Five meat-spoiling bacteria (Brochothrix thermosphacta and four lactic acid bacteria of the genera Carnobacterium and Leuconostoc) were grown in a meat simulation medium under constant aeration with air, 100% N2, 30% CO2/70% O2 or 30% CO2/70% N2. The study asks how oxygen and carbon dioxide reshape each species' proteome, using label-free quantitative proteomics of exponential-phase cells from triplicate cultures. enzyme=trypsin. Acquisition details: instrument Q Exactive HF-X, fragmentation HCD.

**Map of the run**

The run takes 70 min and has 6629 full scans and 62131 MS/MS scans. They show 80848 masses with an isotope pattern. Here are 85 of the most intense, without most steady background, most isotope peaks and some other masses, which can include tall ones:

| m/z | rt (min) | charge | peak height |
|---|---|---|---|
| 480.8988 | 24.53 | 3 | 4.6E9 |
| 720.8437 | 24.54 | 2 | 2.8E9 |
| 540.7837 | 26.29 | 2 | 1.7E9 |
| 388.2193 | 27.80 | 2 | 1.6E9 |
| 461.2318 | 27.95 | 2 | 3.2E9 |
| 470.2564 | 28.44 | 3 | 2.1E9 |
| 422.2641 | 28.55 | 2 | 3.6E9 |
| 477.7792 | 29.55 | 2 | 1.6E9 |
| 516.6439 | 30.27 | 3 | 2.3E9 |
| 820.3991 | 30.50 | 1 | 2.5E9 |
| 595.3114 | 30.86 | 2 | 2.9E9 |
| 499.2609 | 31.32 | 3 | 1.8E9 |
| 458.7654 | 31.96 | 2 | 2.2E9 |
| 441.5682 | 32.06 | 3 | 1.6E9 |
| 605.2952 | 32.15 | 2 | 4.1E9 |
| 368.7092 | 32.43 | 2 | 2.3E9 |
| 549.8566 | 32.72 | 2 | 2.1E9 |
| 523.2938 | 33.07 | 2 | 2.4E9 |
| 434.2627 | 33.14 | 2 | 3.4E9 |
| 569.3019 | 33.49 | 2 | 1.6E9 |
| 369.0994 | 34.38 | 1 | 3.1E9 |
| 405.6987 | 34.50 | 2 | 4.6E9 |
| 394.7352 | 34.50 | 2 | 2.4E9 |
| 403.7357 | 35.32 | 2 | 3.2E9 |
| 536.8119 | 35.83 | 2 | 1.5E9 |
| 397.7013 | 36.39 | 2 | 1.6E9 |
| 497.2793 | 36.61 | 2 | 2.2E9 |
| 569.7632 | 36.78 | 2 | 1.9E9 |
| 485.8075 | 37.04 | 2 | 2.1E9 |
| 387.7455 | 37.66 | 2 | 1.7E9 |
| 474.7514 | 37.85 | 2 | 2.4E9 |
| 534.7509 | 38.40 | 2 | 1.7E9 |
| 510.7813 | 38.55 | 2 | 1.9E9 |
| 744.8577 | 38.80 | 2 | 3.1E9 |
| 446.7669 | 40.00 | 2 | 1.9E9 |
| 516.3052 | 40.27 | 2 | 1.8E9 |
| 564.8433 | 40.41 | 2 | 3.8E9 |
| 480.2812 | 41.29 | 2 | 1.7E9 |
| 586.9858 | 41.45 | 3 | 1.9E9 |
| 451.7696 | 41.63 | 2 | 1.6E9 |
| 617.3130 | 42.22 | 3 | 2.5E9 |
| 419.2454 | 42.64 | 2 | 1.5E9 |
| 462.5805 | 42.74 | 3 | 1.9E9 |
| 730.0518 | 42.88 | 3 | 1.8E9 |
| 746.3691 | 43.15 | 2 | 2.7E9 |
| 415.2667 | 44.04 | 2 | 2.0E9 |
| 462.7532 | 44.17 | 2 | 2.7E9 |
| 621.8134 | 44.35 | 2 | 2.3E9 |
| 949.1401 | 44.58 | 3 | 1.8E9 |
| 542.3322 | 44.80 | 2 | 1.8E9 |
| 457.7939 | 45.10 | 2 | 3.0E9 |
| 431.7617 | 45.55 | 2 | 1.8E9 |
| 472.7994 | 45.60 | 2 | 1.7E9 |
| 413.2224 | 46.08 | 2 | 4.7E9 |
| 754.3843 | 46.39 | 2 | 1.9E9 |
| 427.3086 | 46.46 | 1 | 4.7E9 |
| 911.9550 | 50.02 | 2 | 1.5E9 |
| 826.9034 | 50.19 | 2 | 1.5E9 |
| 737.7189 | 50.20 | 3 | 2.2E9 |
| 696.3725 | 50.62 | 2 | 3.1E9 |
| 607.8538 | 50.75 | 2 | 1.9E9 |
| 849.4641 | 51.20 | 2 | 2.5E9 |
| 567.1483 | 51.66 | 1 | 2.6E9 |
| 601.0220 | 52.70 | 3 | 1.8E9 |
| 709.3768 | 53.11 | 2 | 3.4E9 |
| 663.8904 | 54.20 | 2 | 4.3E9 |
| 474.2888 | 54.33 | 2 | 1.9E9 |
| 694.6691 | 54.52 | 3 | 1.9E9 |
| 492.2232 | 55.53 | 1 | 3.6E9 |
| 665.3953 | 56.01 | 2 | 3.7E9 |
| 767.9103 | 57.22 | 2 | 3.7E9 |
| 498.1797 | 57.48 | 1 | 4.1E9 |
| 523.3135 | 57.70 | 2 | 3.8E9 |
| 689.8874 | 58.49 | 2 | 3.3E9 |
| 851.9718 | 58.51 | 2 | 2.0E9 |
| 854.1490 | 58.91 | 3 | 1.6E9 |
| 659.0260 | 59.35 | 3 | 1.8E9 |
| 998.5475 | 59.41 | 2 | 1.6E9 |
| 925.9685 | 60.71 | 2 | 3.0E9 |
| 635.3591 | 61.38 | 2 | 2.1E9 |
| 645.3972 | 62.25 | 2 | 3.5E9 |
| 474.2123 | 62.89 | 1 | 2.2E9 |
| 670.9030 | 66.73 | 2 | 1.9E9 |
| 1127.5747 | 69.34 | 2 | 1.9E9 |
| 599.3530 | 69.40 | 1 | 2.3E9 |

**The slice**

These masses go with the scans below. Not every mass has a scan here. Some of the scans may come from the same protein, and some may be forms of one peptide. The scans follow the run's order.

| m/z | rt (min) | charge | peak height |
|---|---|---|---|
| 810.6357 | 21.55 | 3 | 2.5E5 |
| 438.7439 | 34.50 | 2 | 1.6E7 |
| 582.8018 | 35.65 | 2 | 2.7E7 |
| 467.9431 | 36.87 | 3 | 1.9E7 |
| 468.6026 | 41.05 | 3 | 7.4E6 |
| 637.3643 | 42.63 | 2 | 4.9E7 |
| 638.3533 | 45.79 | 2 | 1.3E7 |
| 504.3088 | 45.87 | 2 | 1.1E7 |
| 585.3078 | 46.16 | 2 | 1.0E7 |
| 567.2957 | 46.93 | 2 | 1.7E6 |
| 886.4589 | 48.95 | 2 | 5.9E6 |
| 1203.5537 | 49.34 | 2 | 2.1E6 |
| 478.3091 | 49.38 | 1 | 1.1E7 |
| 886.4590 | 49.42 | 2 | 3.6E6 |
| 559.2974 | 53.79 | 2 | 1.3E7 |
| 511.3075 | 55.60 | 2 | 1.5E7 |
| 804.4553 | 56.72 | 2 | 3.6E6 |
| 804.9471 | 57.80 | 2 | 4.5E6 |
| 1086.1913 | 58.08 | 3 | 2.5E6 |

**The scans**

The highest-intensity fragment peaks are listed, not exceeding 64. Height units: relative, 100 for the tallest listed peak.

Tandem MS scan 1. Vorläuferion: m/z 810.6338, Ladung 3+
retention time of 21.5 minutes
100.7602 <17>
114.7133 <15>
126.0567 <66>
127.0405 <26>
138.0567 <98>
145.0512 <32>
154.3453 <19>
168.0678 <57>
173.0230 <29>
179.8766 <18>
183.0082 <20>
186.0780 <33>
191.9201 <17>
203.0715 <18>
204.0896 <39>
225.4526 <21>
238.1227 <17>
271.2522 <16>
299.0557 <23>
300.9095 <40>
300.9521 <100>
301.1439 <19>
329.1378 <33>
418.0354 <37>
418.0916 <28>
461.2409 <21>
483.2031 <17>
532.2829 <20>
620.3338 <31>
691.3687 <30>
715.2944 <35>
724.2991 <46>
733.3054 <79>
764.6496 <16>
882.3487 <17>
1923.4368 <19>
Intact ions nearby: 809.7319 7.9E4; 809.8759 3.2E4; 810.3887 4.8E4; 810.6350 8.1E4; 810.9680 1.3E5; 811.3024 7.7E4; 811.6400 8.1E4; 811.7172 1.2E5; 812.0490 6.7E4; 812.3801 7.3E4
Proposed peptide: not identified

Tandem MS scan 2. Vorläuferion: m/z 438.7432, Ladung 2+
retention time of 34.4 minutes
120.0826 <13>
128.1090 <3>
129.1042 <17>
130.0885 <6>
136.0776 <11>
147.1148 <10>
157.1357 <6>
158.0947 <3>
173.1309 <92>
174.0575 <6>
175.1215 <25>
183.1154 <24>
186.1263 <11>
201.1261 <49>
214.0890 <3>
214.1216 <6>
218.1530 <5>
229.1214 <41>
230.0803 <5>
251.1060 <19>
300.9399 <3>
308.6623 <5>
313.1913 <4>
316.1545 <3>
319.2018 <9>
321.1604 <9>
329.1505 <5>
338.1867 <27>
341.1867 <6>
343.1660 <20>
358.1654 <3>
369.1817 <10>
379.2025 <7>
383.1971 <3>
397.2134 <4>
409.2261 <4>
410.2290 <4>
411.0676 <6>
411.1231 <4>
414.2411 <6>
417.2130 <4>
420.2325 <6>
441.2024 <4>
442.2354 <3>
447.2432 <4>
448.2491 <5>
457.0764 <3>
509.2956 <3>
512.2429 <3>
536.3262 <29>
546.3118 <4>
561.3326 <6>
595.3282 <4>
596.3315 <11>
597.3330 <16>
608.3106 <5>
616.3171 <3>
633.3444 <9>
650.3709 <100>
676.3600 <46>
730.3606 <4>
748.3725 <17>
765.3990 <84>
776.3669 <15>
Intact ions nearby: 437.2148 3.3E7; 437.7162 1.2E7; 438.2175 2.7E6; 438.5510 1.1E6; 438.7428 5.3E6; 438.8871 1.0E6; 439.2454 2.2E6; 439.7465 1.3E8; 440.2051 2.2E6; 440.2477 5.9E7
Proposed peptide: SIDIETAK
Certainty: 99%
Protein: Homoserine dehydrogenase (hdhCP, Q939K9)
Marked peaks:
y(1) 147.1148
y(2) 218.1530
y(3) 319.2018
y(4) 448.2491
y(5) 561.3326
y(6) 676.3600
b(2) 201.1261
b(3) 316.1545
y(1)-H2O 129.1042
y(1)-NH3 130.0885
b(2)-H2O 183.1154
a(2) 173.1309
DIE internal 358.1654

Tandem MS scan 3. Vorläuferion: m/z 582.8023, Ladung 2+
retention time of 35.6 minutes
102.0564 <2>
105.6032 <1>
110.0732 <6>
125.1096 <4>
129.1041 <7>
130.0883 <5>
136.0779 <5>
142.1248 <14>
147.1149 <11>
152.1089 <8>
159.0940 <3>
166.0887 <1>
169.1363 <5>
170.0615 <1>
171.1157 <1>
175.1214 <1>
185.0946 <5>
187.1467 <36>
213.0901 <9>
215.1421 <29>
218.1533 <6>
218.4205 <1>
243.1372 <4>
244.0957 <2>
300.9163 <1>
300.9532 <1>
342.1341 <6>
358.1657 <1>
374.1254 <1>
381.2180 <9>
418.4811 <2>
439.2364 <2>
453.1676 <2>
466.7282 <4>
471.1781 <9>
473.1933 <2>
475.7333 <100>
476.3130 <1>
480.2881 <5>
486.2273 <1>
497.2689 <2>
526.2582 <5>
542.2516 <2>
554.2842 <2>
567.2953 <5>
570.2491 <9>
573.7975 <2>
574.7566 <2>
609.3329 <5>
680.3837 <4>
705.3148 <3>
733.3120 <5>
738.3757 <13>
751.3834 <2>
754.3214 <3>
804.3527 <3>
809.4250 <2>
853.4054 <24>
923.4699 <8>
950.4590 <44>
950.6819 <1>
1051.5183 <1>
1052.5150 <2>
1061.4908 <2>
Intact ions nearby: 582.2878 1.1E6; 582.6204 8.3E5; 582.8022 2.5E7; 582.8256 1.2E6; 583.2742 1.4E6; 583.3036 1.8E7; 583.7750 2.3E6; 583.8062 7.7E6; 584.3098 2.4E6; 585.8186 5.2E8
Proposed peptide: LTPDEEVYAK
Certainty: 99%
Protein: Homoserine dehydrogenase (hdhCP, Q939K9)
Marked peaks:
y(1) 147.1149
y(2) 218.1533
y(3) 381.2180
y(4) 480.2881
y(5) 609.3329
y(6) 738.3757
y(7) 853.4054
y(8) 950.4590
y(8)++ 475.7333
y(9) 1051.5183
y(9)++ 526.2582
b(2) 215.1421
y(1)-H2O 129.1041
y(1)-NH3 130.0883
y(8)-H2O++ 466.7282
a(2) 187.1467
precursor-H2O++ 573.7975
PD-CO internal 185.0946
PD internal 213.0901
PDE internal 342.1341
EEV internal 358.1657
DEE internal 374.1254
PDEE internal 471.1781
DEEV internal 473.1933
PDEEV internal 570.2491
PDEEVY internal 733.3120
immonium E 102.0564
immonium Y 136.0779

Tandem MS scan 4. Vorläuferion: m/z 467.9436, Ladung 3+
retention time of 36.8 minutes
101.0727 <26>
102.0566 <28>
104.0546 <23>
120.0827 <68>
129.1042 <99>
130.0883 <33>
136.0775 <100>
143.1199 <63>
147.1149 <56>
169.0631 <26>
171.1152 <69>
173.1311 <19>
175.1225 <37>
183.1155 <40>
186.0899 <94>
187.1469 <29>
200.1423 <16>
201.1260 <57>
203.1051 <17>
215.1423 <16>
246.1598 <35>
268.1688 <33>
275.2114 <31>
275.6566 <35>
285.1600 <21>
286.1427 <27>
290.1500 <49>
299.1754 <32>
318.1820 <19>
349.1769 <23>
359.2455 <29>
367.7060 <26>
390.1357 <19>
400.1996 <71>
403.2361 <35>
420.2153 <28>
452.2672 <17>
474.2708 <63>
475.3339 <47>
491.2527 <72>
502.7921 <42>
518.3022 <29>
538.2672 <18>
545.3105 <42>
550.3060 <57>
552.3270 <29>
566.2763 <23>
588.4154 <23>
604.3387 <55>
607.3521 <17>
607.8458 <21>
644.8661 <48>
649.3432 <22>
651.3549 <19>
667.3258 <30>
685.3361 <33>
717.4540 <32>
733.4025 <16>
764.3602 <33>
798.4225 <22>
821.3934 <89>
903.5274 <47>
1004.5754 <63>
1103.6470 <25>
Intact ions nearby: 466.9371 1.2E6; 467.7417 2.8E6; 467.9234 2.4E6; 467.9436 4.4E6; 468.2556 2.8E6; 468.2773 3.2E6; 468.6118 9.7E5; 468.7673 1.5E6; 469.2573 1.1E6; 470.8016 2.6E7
Proposed peptide: IGQVTGEEISIKK
Certainty: 99%
Protein: Homoserine dehydrogenase (hdhCP, Q939K9)
Marked peaks:
y(1) 147.1149
y(2) 275.2114
y(4) 475.3339
y(5) 588.4154
y(6) 717.4540
y(8) 903.5274
y(8)++ 452.2672
y(9) 1004.5754
y(9)++ 502.7921
y(10) 1103.6470
y(10)++ 552.3270
y(12)++ 644.8661
b(2) 171.1152
b(3) 299.1754
y(1)-H2O 129.1042
y(1)-NH3 130.0883
y(11)-H2O++ 607.3521
y(11)-NH3++ 607.8458
a(2) 143.1199
GQV internal 285.1600
immonium Q 101.0727
immonium E 102.0566

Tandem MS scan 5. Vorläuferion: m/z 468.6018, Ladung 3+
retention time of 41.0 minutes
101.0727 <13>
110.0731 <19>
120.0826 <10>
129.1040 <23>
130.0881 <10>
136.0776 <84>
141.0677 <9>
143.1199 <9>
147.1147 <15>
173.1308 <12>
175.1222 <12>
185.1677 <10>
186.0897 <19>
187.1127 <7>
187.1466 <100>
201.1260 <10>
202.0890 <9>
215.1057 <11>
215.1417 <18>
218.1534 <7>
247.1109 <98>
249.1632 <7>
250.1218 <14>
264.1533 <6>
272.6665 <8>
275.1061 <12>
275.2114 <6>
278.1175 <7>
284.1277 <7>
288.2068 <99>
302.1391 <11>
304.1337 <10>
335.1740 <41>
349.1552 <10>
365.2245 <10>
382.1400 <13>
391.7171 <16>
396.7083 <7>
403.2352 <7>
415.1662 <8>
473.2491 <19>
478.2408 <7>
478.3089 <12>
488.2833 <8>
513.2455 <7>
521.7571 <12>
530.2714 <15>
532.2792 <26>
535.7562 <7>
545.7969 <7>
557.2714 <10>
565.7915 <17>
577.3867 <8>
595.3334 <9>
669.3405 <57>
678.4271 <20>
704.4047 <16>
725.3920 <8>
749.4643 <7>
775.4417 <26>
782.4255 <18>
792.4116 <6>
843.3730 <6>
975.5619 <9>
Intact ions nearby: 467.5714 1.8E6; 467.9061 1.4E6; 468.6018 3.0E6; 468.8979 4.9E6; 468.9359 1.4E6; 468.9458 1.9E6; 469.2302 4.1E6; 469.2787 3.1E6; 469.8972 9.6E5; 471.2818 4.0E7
Proposed peptide: TIVDSLASDNIKK
Certainty: 99%
Protein: Homoserine dehydrogenase (hdhCP, Q939K9)
Marked peaks:
y(1) 147.1147
y(2) 275.2114
y(6) 704.4047
y(7) 775.4417
y(9) 975.5619
y(9)++ 488.2833
y(10)++ 545.7969
y(11)++ 595.3334
b(2) 215.1417
y(1)-H2O 129.1040
y(1)-NH3 130.0881
a(2) 187.1466
Probable co-eluting peptide: NKAVNQATVLFAK (3+, m/z 468.61): y(2) 218.1534, y(3) 365.2245, y(4) 478.3089, y(6) 678.4271, y(7) 749.4643

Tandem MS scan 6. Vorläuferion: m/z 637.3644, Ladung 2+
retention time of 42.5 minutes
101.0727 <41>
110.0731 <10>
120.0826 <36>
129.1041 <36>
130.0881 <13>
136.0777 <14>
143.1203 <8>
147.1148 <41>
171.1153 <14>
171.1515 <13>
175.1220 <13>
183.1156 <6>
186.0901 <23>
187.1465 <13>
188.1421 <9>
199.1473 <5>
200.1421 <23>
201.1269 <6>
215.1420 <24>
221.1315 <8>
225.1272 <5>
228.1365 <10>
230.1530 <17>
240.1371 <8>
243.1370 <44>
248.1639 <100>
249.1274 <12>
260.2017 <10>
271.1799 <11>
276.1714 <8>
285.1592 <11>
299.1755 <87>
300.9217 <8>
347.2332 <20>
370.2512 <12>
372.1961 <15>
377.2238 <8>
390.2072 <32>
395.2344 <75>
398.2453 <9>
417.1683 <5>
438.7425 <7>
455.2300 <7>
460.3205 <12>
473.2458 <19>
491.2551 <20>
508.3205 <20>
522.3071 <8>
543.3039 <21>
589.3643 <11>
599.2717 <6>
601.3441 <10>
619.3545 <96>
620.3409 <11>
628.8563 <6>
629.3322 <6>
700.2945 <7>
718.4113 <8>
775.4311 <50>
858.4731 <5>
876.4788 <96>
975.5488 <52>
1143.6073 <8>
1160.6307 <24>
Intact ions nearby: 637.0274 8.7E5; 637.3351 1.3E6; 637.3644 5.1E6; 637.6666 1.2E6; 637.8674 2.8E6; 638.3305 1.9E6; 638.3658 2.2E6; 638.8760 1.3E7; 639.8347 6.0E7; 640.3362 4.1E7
Against scan 4, this peptide measures about 128.09 Da lighter. Shared peaks include scan 4's b(2), b(3) and y(1). Shifted by that mass: that scan's y(4) to 347.2332 (y(3) here), y(5) to 460.3205 (y(4) here), y(6) to 589.3643 (y(5) here), y(8) to 775.4311 (y(7) here), y(9) to 876.4788 (y(8) here).
Proposed peptide: IGQVTGEEISIK
Certainty: 99%
Protein: Homoserine dehydrogenase (hdhCP, Q939K9)
Marked peaks:
y(1) 147.1148
y(2) 260.2017
y(3) 347.2332
y(4) 460.3205
y(5) 589.3643
y(6) 718.4113
y(7) 775.4311
y(8) 876.4788
y(8)++ 438.7425
y(9) 975.5488
y(11) 1160.6307
b(2) 171.1153
b(3) 299.1755
b(4) 398.2453
y(1)-H2O 129.1041
y(1)-NH3 130.0881
y(8)-H2O 858.4731
y(10)-H2O++ 543.3039
y(11)-NH3 1143.6073
a(2) 143.1203
a(3) 271.1799
a(4) 370.2512
GQV internal 285.1592
TGEE internal 417.1683
immonium Q 101.0727

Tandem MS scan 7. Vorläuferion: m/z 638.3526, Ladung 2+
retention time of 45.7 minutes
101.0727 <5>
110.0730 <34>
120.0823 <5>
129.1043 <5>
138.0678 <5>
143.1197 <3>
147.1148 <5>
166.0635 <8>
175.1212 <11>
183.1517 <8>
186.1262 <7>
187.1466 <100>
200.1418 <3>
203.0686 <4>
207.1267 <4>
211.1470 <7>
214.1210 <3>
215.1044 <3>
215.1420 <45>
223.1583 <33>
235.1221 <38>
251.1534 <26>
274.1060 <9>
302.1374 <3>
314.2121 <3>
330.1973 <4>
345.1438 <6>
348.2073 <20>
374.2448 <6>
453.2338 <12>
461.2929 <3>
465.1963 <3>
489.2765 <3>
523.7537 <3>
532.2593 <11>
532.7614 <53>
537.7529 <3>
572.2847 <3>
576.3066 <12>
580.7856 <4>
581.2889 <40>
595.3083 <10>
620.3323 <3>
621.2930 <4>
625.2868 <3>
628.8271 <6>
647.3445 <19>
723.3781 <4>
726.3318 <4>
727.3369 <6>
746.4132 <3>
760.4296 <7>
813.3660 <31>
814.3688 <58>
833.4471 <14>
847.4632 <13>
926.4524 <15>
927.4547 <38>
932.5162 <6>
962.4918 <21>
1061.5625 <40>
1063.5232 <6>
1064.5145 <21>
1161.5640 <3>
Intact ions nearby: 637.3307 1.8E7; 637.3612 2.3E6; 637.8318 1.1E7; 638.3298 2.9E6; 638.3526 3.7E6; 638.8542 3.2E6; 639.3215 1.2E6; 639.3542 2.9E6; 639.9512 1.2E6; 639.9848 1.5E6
Against scan 5, the neutral mass is about 128.09 Da lighter. Recurring here: scan 5's b(2) and y(1). Moved by the same mass: scan 5's y(6) to 576.3066 (y(5) here), y(7) to 647.3445 (y(6) here), y(9) to 847.4632 (y(8) here).
Proposed peptide: TIVDSLASDNIK
Certainty: 99%
Protein: Homoserine dehydrogenase (hdhCP, Q939K9)
Marked peaks:
y(1) 147.1148
y(3) 374.2448
y(4) 489.2765
y(5) 576.3066
y(6) 647.3445
y(7) 760.4296
y(8) 847.4632
y(9) 962.4918
y(10) 1061.5625
b(2) 215.1420
b(3) 314.2121
y(1)-H2O 129.1043
a(2) 187.1466
ASD internal 274.1060
VDS internal 302.1374
Probable co-eluting peptide: IPHISTGDMFR (2+, m/z 637.33): y(1) 175.1212, b(2) 211.1470, b(3) 348.2073, y(3) 453.2338, b(4) 461.2929, y(5) 625.2868, y(6) 726.3318, y(7) 813.3660, y(8) 926.4524

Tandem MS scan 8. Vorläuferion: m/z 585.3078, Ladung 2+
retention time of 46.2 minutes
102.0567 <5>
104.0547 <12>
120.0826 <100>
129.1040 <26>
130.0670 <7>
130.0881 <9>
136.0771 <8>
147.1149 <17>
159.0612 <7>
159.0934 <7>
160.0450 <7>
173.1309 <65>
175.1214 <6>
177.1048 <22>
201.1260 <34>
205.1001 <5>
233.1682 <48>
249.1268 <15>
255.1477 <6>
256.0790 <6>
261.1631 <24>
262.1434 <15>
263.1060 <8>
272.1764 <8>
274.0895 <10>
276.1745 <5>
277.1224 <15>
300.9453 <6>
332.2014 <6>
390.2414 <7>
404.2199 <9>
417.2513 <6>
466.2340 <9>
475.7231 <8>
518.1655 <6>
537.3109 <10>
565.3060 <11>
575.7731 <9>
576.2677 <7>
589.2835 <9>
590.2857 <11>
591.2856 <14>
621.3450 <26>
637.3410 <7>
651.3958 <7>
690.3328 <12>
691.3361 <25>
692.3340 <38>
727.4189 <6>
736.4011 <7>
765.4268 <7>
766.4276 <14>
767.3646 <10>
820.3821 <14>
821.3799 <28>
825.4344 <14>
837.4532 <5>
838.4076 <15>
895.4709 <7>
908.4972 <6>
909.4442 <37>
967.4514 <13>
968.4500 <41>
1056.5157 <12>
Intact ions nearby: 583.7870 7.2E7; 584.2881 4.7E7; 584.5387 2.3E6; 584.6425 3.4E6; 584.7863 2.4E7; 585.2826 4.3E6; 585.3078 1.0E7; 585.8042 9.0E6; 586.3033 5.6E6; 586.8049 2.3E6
Proposed peptide: IFAASDVGFDK
Certainty: 90%
Protein: Homoserine dehydrogenase (hdhCP, Q939K9)
Marked peaks:
y(1) 147.1149
y(2) 262.1434
y(4) 466.2340
y(5) 565.3060
y(7) 767.3646
y(8) 838.4076
y(9) 909.4442
y(10) 1056.5157
b(2) 261.1631
b(3) 332.2014
y(1)-H2O 129.1040
y(1)-NH3 130.0881
y(8)-NH3 821.3799
a(2) 233.1682
immonium F 120.0826

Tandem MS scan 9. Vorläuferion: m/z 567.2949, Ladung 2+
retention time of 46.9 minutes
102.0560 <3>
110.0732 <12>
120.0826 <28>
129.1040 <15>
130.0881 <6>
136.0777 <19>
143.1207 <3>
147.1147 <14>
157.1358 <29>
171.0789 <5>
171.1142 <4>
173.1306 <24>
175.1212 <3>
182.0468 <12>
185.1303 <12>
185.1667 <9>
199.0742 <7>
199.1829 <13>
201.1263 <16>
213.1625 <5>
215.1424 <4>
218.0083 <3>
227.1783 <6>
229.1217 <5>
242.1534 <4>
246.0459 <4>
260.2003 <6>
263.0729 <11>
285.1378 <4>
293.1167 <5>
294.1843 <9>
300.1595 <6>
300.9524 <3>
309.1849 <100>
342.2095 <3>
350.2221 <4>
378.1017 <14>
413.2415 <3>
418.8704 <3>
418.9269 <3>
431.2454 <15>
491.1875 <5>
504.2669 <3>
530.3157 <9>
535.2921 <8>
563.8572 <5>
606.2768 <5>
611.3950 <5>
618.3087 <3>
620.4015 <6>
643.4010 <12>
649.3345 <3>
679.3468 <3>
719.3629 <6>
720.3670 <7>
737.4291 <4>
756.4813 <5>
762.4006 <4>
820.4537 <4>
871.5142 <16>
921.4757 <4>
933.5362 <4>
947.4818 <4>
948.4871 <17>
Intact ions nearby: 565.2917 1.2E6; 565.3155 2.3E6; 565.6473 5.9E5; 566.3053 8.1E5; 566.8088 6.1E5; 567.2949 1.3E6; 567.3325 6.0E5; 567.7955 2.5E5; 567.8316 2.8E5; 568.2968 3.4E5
Proposed peptide: DM[Oxidation]DLLVHFK
Certainty: 99%
Protein: Homoserine dehydrogenase (hdhCP, Q939K9)
Marked peaks:
y(1) 147.1147
y(2) 294.1843
y(3) 431.2454
y(4) 530.3157
y(5) 643.4010
y(6) 756.4813
y(7) 871.5142
b(2) 263.0729
b(3) 378.1017
b(4) 491.1875
y(1)-H2O 129.1040
y(1)-NH3 130.0881
b(2)-CH4SO 199.0742
precursor-CH4SO++ 535.2921
DLL internal 342.2095
LVH internal 350.2221
immonium H 110.0732
immonium F 120.0826

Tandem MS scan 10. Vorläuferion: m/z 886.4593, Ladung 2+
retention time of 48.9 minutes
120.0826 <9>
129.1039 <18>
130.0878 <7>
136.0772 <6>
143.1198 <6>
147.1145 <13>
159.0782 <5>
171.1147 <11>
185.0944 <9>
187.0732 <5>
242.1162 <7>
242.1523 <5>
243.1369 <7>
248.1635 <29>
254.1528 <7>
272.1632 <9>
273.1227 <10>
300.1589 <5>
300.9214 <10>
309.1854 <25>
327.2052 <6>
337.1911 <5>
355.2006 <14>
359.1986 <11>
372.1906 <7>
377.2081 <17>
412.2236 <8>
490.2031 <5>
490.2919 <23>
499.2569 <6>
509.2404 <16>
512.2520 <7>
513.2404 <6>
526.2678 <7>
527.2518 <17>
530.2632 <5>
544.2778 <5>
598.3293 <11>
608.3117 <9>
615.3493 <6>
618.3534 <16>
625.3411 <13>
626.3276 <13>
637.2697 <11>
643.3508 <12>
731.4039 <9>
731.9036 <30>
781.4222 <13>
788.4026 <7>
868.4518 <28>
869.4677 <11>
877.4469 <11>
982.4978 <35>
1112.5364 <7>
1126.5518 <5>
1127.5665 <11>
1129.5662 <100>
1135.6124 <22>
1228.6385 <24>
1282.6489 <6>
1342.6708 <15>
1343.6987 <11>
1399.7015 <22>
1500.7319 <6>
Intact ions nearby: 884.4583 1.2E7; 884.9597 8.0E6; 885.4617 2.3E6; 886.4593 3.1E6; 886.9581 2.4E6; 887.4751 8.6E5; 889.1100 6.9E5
Proposed peptide: LGTTGNVFNSYQLETK
Certainty: 99%
Protein: Homoserine dehydrogenase (hdhCP, Q939K9)
Marked peaks:
y(1) 147.1145
y(2) 248.1635
y(3) 377.2081
y(4) 490.2919
y(5) 618.3534
y(6) 781.4222
y(7) 868.4518
y(8) 982.4978
y(9) 1129.5662
y(10) 1228.6385
y(11) 1342.6708
y(12) 1399.7015
b(2) 171.1147
b(3) 272.1632
b(6) 544.2778
b(7) 643.3508
y(1)-H2O 129.1039
y(1)-NH3 130.0878
y(3)-H2O 359.1986
y(9)-NH3 1112.5364
b(3)-H2O 254.1528
b(4)-H2O 355.2006
b(5)-H2O 412.2236
b(6)-H2O 526.2678
b(6)-NH3 527.2518
b(7)-H2O 625.3411
b(7)-NH3 626.3276
a(2) 143.1198
a(7) 615.3493
precursor-H2O++ 877.4469
GT internal 159.0782
QL internal 242.1523
LE internal 243.1369
TGN internal 273.1227
TGNV internal 372.1906
immonium F 120.0826
immonium Y 136.0772

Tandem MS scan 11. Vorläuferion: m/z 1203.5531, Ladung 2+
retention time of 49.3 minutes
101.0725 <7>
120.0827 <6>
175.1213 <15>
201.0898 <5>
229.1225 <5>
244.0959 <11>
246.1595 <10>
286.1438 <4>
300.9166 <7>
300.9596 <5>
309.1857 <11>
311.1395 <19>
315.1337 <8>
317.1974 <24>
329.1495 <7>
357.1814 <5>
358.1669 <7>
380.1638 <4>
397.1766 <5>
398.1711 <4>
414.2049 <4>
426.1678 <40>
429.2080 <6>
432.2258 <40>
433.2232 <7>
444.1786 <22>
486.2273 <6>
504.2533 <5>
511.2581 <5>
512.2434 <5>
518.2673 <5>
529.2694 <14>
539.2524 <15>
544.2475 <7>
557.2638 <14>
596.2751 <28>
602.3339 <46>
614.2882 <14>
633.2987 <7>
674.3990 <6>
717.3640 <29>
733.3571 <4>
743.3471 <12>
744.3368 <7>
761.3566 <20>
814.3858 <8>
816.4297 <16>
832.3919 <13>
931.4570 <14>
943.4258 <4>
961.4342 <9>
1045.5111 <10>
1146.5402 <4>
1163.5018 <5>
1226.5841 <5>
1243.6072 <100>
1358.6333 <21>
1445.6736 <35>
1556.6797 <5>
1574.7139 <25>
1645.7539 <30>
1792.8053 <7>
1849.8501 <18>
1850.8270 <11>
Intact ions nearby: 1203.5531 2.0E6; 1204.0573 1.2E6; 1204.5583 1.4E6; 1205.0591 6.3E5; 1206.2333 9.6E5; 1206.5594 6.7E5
Proposed peptide: EAQDLGFAESDPTNDVDGIDAAR
Certainty: 99%
Protein: Homoserine dehydrogenase (hdhCP, Q939K9)
Marked peaks:
y(1) 175.1213
y(2) 246.1595
y(3) 317.1974
y(4) 432.2258
y(6) 602.3339
y(7) 717.3640
y(8) 816.4297
y(9) 931.4570
y(10) 1045.5111
y(12) 1243.6072
y(13) 1358.6333
y(14) 1445.6736
y(15) 1574.7139
y(16) 1645.7539
y(18) 1849.8501
b(2) 201.0898
b(3) 329.1495
b(4) 444.1786
b(5) 557.2638
b(6) 614.2882
b(7) 761.3566
b(8) 832.3919
b(9) 961.4342
b(11) 1163.5018
y(12)-NH3 1226.5841
b(3)-H2O 311.1395
b(4)-H2O 426.1678
b(5)-H2O 539.2524
b(6)-H2O 596.2751
b(7)-H2O 743.3471
b(7)-NH3 744.3368
b(8)-H2O 814.3858
b(9)-H2O 943.4258
a(5) 529.2694
a(7) 733.3571
DL internal 229.1225
QD internal 244.0959
DLG internal 286.1438
AQD internal 315.1337
QDL internal 357.1814
QDLG internal 414.2049
immonium Q 101.0725
immonium F 120.0827

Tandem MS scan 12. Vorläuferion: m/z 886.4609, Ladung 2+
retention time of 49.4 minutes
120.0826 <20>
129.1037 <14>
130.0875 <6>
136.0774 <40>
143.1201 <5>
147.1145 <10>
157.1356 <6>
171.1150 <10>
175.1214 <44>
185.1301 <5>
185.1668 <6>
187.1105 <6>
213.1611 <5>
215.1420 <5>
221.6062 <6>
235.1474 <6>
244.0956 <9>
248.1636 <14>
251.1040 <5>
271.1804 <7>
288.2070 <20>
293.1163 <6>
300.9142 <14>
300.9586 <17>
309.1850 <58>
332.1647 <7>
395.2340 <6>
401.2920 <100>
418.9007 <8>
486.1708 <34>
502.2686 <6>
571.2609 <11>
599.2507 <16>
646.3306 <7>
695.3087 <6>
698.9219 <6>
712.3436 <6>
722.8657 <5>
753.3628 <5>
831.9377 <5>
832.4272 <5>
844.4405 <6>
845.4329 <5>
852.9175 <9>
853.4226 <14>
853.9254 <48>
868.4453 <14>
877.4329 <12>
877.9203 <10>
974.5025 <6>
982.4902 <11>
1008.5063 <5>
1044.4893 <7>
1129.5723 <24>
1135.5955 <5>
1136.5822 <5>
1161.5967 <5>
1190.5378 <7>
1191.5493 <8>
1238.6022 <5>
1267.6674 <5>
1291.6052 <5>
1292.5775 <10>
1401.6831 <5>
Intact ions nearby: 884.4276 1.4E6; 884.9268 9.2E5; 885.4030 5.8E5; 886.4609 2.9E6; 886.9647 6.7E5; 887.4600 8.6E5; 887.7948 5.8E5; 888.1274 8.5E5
The same precursor as scan 10. The peaks in common include that scan's b(2), y(1), y(2), y(7), y(8) and y(9).
Proposed peptide: LGTTGNVFNSYQLETK
Certainty: 90%
Protein: Homoserine dehydrogenase (hdhCP, Q939K9)
Marked peaks:
y(1) 147.1145
y(2) 248.1636
y(7) 868.4453
y(8) 982.4902
y(9) 1129.5723
b(2) 171.1150
y(1)-H2O 129.1037
y(1)-NH3 130.0875
a(2) 143.1201
immonium F 120.0826
immonium Y 136.0774

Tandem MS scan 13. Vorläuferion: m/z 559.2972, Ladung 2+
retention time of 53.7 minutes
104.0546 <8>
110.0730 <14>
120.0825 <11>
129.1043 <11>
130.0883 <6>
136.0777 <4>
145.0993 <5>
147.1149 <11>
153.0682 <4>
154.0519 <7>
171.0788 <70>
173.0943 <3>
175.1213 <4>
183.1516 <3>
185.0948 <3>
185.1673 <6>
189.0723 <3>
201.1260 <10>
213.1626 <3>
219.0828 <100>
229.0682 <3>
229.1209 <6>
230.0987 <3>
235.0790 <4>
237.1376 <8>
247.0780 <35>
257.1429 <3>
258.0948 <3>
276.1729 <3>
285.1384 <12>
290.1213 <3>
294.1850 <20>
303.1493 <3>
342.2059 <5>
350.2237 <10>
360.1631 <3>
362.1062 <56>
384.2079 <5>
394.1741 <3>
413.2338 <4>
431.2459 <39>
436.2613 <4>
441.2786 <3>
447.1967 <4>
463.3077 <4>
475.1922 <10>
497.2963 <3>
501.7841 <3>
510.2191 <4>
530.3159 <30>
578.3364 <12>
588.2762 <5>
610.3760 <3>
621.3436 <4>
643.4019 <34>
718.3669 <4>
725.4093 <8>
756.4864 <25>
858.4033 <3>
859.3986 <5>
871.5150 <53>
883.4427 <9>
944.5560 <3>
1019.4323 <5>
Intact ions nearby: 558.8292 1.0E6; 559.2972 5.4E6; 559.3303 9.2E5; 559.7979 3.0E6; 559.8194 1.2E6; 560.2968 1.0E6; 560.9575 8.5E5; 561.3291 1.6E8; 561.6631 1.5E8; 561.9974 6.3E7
Against scan 9, the neutral mass is about 16.00 Da lighter. Recurring here: that scan's y(1), y(2), y(3), y(4), y(5), y(6) and y(7). Shifted by that mass: that scan's b(2) to 247.0780, b(3) to 362.1062, b(4) to 475.1922.
Proposed peptide: DMDLLVHFK
Certainty: 99%
Protein: Homoserine dehydrogenase (hdhCP, Q939K9)
Marked peaks:
y(1) 147.1149
y(2) 294.1850
y(3) 431.2459
y(4) 530.3159
y(5) 643.4019
y(6) 756.4864
y(7) 871.5150
y(7)++ 436.2613
y(8)++ 501.7841
b(2) 247.0780
b(3) 362.1062
b(4) 475.1922
b(5) 588.2762
y(1)-H2O 129.1043
y(1)-NH3 130.0883
y(2)-H2O 276.1729
y(3)-H2O 413.2338
b(2)-H2O 229.0682
a(2) 219.0828
a(4) 447.1967
LV-CO internal 185.1673
DL-CO internal 201.1260
LV internal 213.1626
DL internal 229.1209
VH internal 237.1376
HF-CO internal 257.1429
HF internal 285.1384
DLL internal 342.2059
LVH internal 350.2237
MDL internal 360.1631
VHF internal 384.2079
DLLV internal 441.2786
LLVH internal 463.3077
LVHF internal 497.2963
immonium M 104.0546
immonium H 110.0730
immonium F 120.0825

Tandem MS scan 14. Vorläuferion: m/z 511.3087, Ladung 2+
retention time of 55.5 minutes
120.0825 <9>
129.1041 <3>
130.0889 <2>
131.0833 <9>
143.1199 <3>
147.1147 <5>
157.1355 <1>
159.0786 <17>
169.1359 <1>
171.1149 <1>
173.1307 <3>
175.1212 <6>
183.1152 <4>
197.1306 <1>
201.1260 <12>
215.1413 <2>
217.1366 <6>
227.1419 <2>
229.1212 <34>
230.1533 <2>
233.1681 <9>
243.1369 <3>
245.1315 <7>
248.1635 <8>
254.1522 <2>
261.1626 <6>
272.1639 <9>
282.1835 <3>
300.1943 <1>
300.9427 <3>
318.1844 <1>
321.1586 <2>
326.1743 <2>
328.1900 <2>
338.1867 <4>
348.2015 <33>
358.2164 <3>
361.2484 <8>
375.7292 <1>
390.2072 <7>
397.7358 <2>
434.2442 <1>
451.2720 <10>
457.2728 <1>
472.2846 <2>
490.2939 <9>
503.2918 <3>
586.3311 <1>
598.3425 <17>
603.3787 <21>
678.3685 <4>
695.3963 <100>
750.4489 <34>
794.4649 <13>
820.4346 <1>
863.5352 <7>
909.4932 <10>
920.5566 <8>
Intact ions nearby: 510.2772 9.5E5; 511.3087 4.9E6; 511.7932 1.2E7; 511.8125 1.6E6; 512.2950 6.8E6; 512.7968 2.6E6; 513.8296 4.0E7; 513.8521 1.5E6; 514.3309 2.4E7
Proposed peptide: TGLFLELTK
Certainty: 99%
Protein: Homoserine dehydrogenase (hdhCP, Q939K9)
Marked peaks:
y(1) 147.1147
y(2) 248.1635
y(3) 361.2484
y(4) 490.2939
y(5) 603.3787
y(6) 750.4489
y(6)++ 375.7292
y(7) 863.5352
y(8) 920.5566
b(2) 159.0786
b(3) 272.1639
y(1)-H2O 129.1041
y(1)-NH3 130.0889
y(2)-H2O 230.1533
y(4)-H2O 472.2846
b(3)-H2O 254.1522
a(2) 131.0833
GLF internal 318.1844
FLE internal 390.2072
LELT internal 457.2728
LFLE internal 503.2918
immonium F 120.0825

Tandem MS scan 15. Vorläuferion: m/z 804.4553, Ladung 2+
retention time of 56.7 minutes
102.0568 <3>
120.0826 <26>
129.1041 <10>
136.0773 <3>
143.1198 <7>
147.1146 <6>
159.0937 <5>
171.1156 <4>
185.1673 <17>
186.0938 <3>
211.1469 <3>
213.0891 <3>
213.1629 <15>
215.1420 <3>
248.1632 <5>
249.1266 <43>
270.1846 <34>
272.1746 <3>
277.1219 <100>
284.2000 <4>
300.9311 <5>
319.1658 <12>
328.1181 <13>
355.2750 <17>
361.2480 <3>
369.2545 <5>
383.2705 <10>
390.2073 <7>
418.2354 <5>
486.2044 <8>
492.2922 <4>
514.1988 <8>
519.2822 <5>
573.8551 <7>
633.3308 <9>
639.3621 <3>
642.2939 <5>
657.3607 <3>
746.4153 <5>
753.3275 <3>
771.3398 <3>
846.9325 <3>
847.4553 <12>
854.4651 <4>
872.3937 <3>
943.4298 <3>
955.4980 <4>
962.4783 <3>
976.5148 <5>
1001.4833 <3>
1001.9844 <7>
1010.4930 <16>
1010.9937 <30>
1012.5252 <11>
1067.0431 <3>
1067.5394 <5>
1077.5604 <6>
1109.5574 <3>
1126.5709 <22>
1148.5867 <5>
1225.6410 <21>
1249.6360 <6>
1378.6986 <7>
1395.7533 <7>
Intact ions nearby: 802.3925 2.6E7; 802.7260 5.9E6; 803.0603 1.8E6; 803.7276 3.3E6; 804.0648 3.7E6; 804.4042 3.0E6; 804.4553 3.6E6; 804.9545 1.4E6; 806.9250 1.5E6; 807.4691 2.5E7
Proposed peptide: VLGIVNGTTNFMLTK
Certainty: 99%
Protein: Homoserine dehydrogenase (hdhCP, Q939K9)
Marked peaks:
y(1) 147.1146
y(2) 248.1632
y(3) 361.2480
y(4) 492.2922
y(5) 639.3621
y(8) 955.4980
y(9) 1012.5252
y(10) 1126.5709
y(11) 1225.6410
y(13) 1395.7533
b(2) 213.1629
b(3) 270.1846
b(4) 383.2705
y(1)-H2O 129.1041
a(2) 185.1673
a(4) 355.2750
LGI internal 284.2000
immonium F 120.0826
Probable co-eluting peptide: FEIPDDWKETATETLNTVGDK (3+, m/z 803.73): b(2) 277.1219, y(3) 319.1658, b(3) 390.2073, y(4) 418.2354, y(5) 519.2822, y(6) 633.3308, y(7) 746.4153, y(10) 1077.5604, y(11) 1148.5867, y(12) 1249.6360

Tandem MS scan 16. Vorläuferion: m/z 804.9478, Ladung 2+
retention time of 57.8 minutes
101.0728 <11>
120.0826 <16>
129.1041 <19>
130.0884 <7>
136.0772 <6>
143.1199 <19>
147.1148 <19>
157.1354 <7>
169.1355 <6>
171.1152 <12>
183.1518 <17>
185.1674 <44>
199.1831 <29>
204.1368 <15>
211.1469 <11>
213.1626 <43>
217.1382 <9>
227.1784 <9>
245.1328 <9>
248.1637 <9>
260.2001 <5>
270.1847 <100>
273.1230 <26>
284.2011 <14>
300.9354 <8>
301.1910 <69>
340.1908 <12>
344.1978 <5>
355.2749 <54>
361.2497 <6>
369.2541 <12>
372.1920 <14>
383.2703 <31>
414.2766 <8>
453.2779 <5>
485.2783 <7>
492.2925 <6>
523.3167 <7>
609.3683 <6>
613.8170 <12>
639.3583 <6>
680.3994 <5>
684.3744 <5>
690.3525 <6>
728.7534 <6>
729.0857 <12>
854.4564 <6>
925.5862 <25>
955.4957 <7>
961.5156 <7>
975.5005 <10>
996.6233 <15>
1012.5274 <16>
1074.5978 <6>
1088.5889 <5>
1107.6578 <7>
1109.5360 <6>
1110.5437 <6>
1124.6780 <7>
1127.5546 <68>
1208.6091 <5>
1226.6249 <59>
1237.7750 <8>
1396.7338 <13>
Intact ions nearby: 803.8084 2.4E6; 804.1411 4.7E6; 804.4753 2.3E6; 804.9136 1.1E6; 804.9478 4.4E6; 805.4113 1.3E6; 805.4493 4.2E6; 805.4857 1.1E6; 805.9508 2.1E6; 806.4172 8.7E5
Against scan 15, this peptide measures about 0.99 Da heavier. Shared peaks include scan 15's b(4), y(1), y(2), y(3), y(4), y(5), y(8) and y(9). Moved by the same mass: scan 15's y(10) to 1127.5546, y(11) to 1226.6249, y(13) to 1396.7338.
Proposed peptide: VLGIVN[Deamidated]GTTNFMLTK
Certainty: 99%
Protein: Homoserine dehydrogenase (hdhCP, Q939K9)
Marked peaks:
y(1) 147.1148
y(2) 248.1637
y(3) 361.2497
y(4) 492.2925
y(5) 639.3583
y(7) 854.4564
y(8) 955.4957
y(9) 1012.5274
y(10) 1127.5546
y(11) 1226.6249
y(11)++ 613.8170
y(13) 1396.7338
b(2) 213.1626
b(3) 270.1847
b(4) 383.2703
y(1)-H2O 129.1041
y(1)-NH3 130.0884
y(10)-H2O 1109.5360
y(11)-H2O 1208.6091
y(13)-NH3++ 690.3525
a(2) 185.1674
a(4) 355.2749
LG-CO internal 143.1199
LG internal 171.1152
ML-CO internal 217.1382
ML internal 245.1328
LGI internal 284.2011
immonium F 120.0826
y(10)-H2O 13C 1110.5437

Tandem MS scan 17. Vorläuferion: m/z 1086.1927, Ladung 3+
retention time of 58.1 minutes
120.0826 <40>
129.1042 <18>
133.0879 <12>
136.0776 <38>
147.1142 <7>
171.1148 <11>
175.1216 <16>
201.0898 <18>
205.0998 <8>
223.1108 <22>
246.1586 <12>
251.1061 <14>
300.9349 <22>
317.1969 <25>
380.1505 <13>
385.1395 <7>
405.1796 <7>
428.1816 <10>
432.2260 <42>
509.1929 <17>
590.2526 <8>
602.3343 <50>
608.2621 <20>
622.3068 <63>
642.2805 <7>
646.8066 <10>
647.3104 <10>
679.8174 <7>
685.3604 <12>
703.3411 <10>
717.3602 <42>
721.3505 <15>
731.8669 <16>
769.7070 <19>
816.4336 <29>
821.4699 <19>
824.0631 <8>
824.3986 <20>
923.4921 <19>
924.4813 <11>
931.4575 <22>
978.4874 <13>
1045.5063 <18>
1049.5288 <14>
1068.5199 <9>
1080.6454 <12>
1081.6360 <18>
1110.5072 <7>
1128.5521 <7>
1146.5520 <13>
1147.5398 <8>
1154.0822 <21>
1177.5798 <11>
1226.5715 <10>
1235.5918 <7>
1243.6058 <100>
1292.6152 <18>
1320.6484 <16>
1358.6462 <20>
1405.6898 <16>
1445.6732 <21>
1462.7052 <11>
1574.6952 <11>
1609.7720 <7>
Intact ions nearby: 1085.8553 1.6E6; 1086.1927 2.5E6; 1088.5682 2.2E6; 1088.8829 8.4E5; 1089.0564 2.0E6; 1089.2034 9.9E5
Proposed peptide: SYEEVLKEAQDLGFAESDPTNDVDGIDAAR picked at isotope +2
Certainty: 99%
Protein: Homoserine dehydrogenase (hdhCP, Q939K9)
Marked peaks:
y(1) 175.1216
y(2) 246.1586
y(3) 317.1969
y(4) 432.2260
y(6) 602.3343
y(7) 717.3602
y(8) 816.4336
y(9) 931.4575
y(10) 1045.5063
y(11) 1146.5520
y(12) 1243.6058
y(12)++ 622.3068
y(13) 1358.6462
y(13)++ 679.8174
y(14) 1445.6732
y(15) 1574.6952
b(2) 251.1061
b(3) 380.1505
b(4) 509.1929
b(5) 608.2621
b(6) 721.3505
b(8) 978.4874
b(9) 1049.5288
b(10) 1177.5798
b(11) 1292.6152
b(11)++ 646.8066
b(12) 1405.6898
b(13) 1462.7052
b(13)++ 731.8669
b(14) 1609.7720
y(11)-H2O 1128.5521
y(12)-NH3 1226.5715
b(5)-H2O 590.2526
a(2) 223.1108
LG internal 171.1148
EA internal 201.0898
GF internal 205.0998
GFAE internal 405.1796
DPTN internal 428.1816
PTNDVD internal 642.2805
immonium F 120.0826
immonium Y 136.0776
b(11)++ 13C 647.3104

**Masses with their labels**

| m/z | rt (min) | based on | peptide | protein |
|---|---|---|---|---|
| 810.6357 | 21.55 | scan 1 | no label | - |
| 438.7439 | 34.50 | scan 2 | SIDIETAK | hdhCP |
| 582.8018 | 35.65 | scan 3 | LTPDEEVYAK | hdhCP |
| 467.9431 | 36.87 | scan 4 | IGQVTGEEISIKK | hdhCP |
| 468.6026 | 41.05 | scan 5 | TIVDSLASDNIKK | hdhCP |
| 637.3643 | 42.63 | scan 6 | IGQVTGEEISIK | hdhCP |
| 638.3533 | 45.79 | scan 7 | TIVDSLASDNIK | hdhCP |
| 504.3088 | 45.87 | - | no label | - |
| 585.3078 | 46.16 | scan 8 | IFAASDVGFDK | hdhCP |
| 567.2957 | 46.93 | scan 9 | DM[Oxidation]DLLVHFK | hdhCP |
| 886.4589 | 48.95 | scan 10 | LGTTGNVFNSYQLETK | hdhCP |
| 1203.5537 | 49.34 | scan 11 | EAQDLGFAESDPTNDVDGIDAAR | hdhCP |
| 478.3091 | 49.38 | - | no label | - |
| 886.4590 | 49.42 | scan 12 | LGTTGNVFNSYQLETK | hdhCP |
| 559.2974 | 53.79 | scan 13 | DMDLLVHFK | hdhCP |
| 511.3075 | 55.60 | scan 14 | TGLFLELTK | hdhCP |
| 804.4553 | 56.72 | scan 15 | VLGIVNGTTNFMLTK | hdhCP |
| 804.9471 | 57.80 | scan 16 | VLGIVN[Deamidated]GTTNFMLTK | hdhCP |
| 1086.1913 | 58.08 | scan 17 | SYEEVLKEAQDLGFAESDPTNDVDGIDAAR picked at isotope +2 | hdhCP |

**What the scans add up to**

- Scans 2, 3, 4, 5, 6, 7, 8, 9, 10, 11, 12, 13, 14, 15, 16 and 17: 13 peptides of Homoserine dehydrogenase (hdhCP, Q939K9). These scans cover residues 30-42, 142-169, 176-205, 234-241, 324-349, 360-379 and 416-424 of its 428 residues.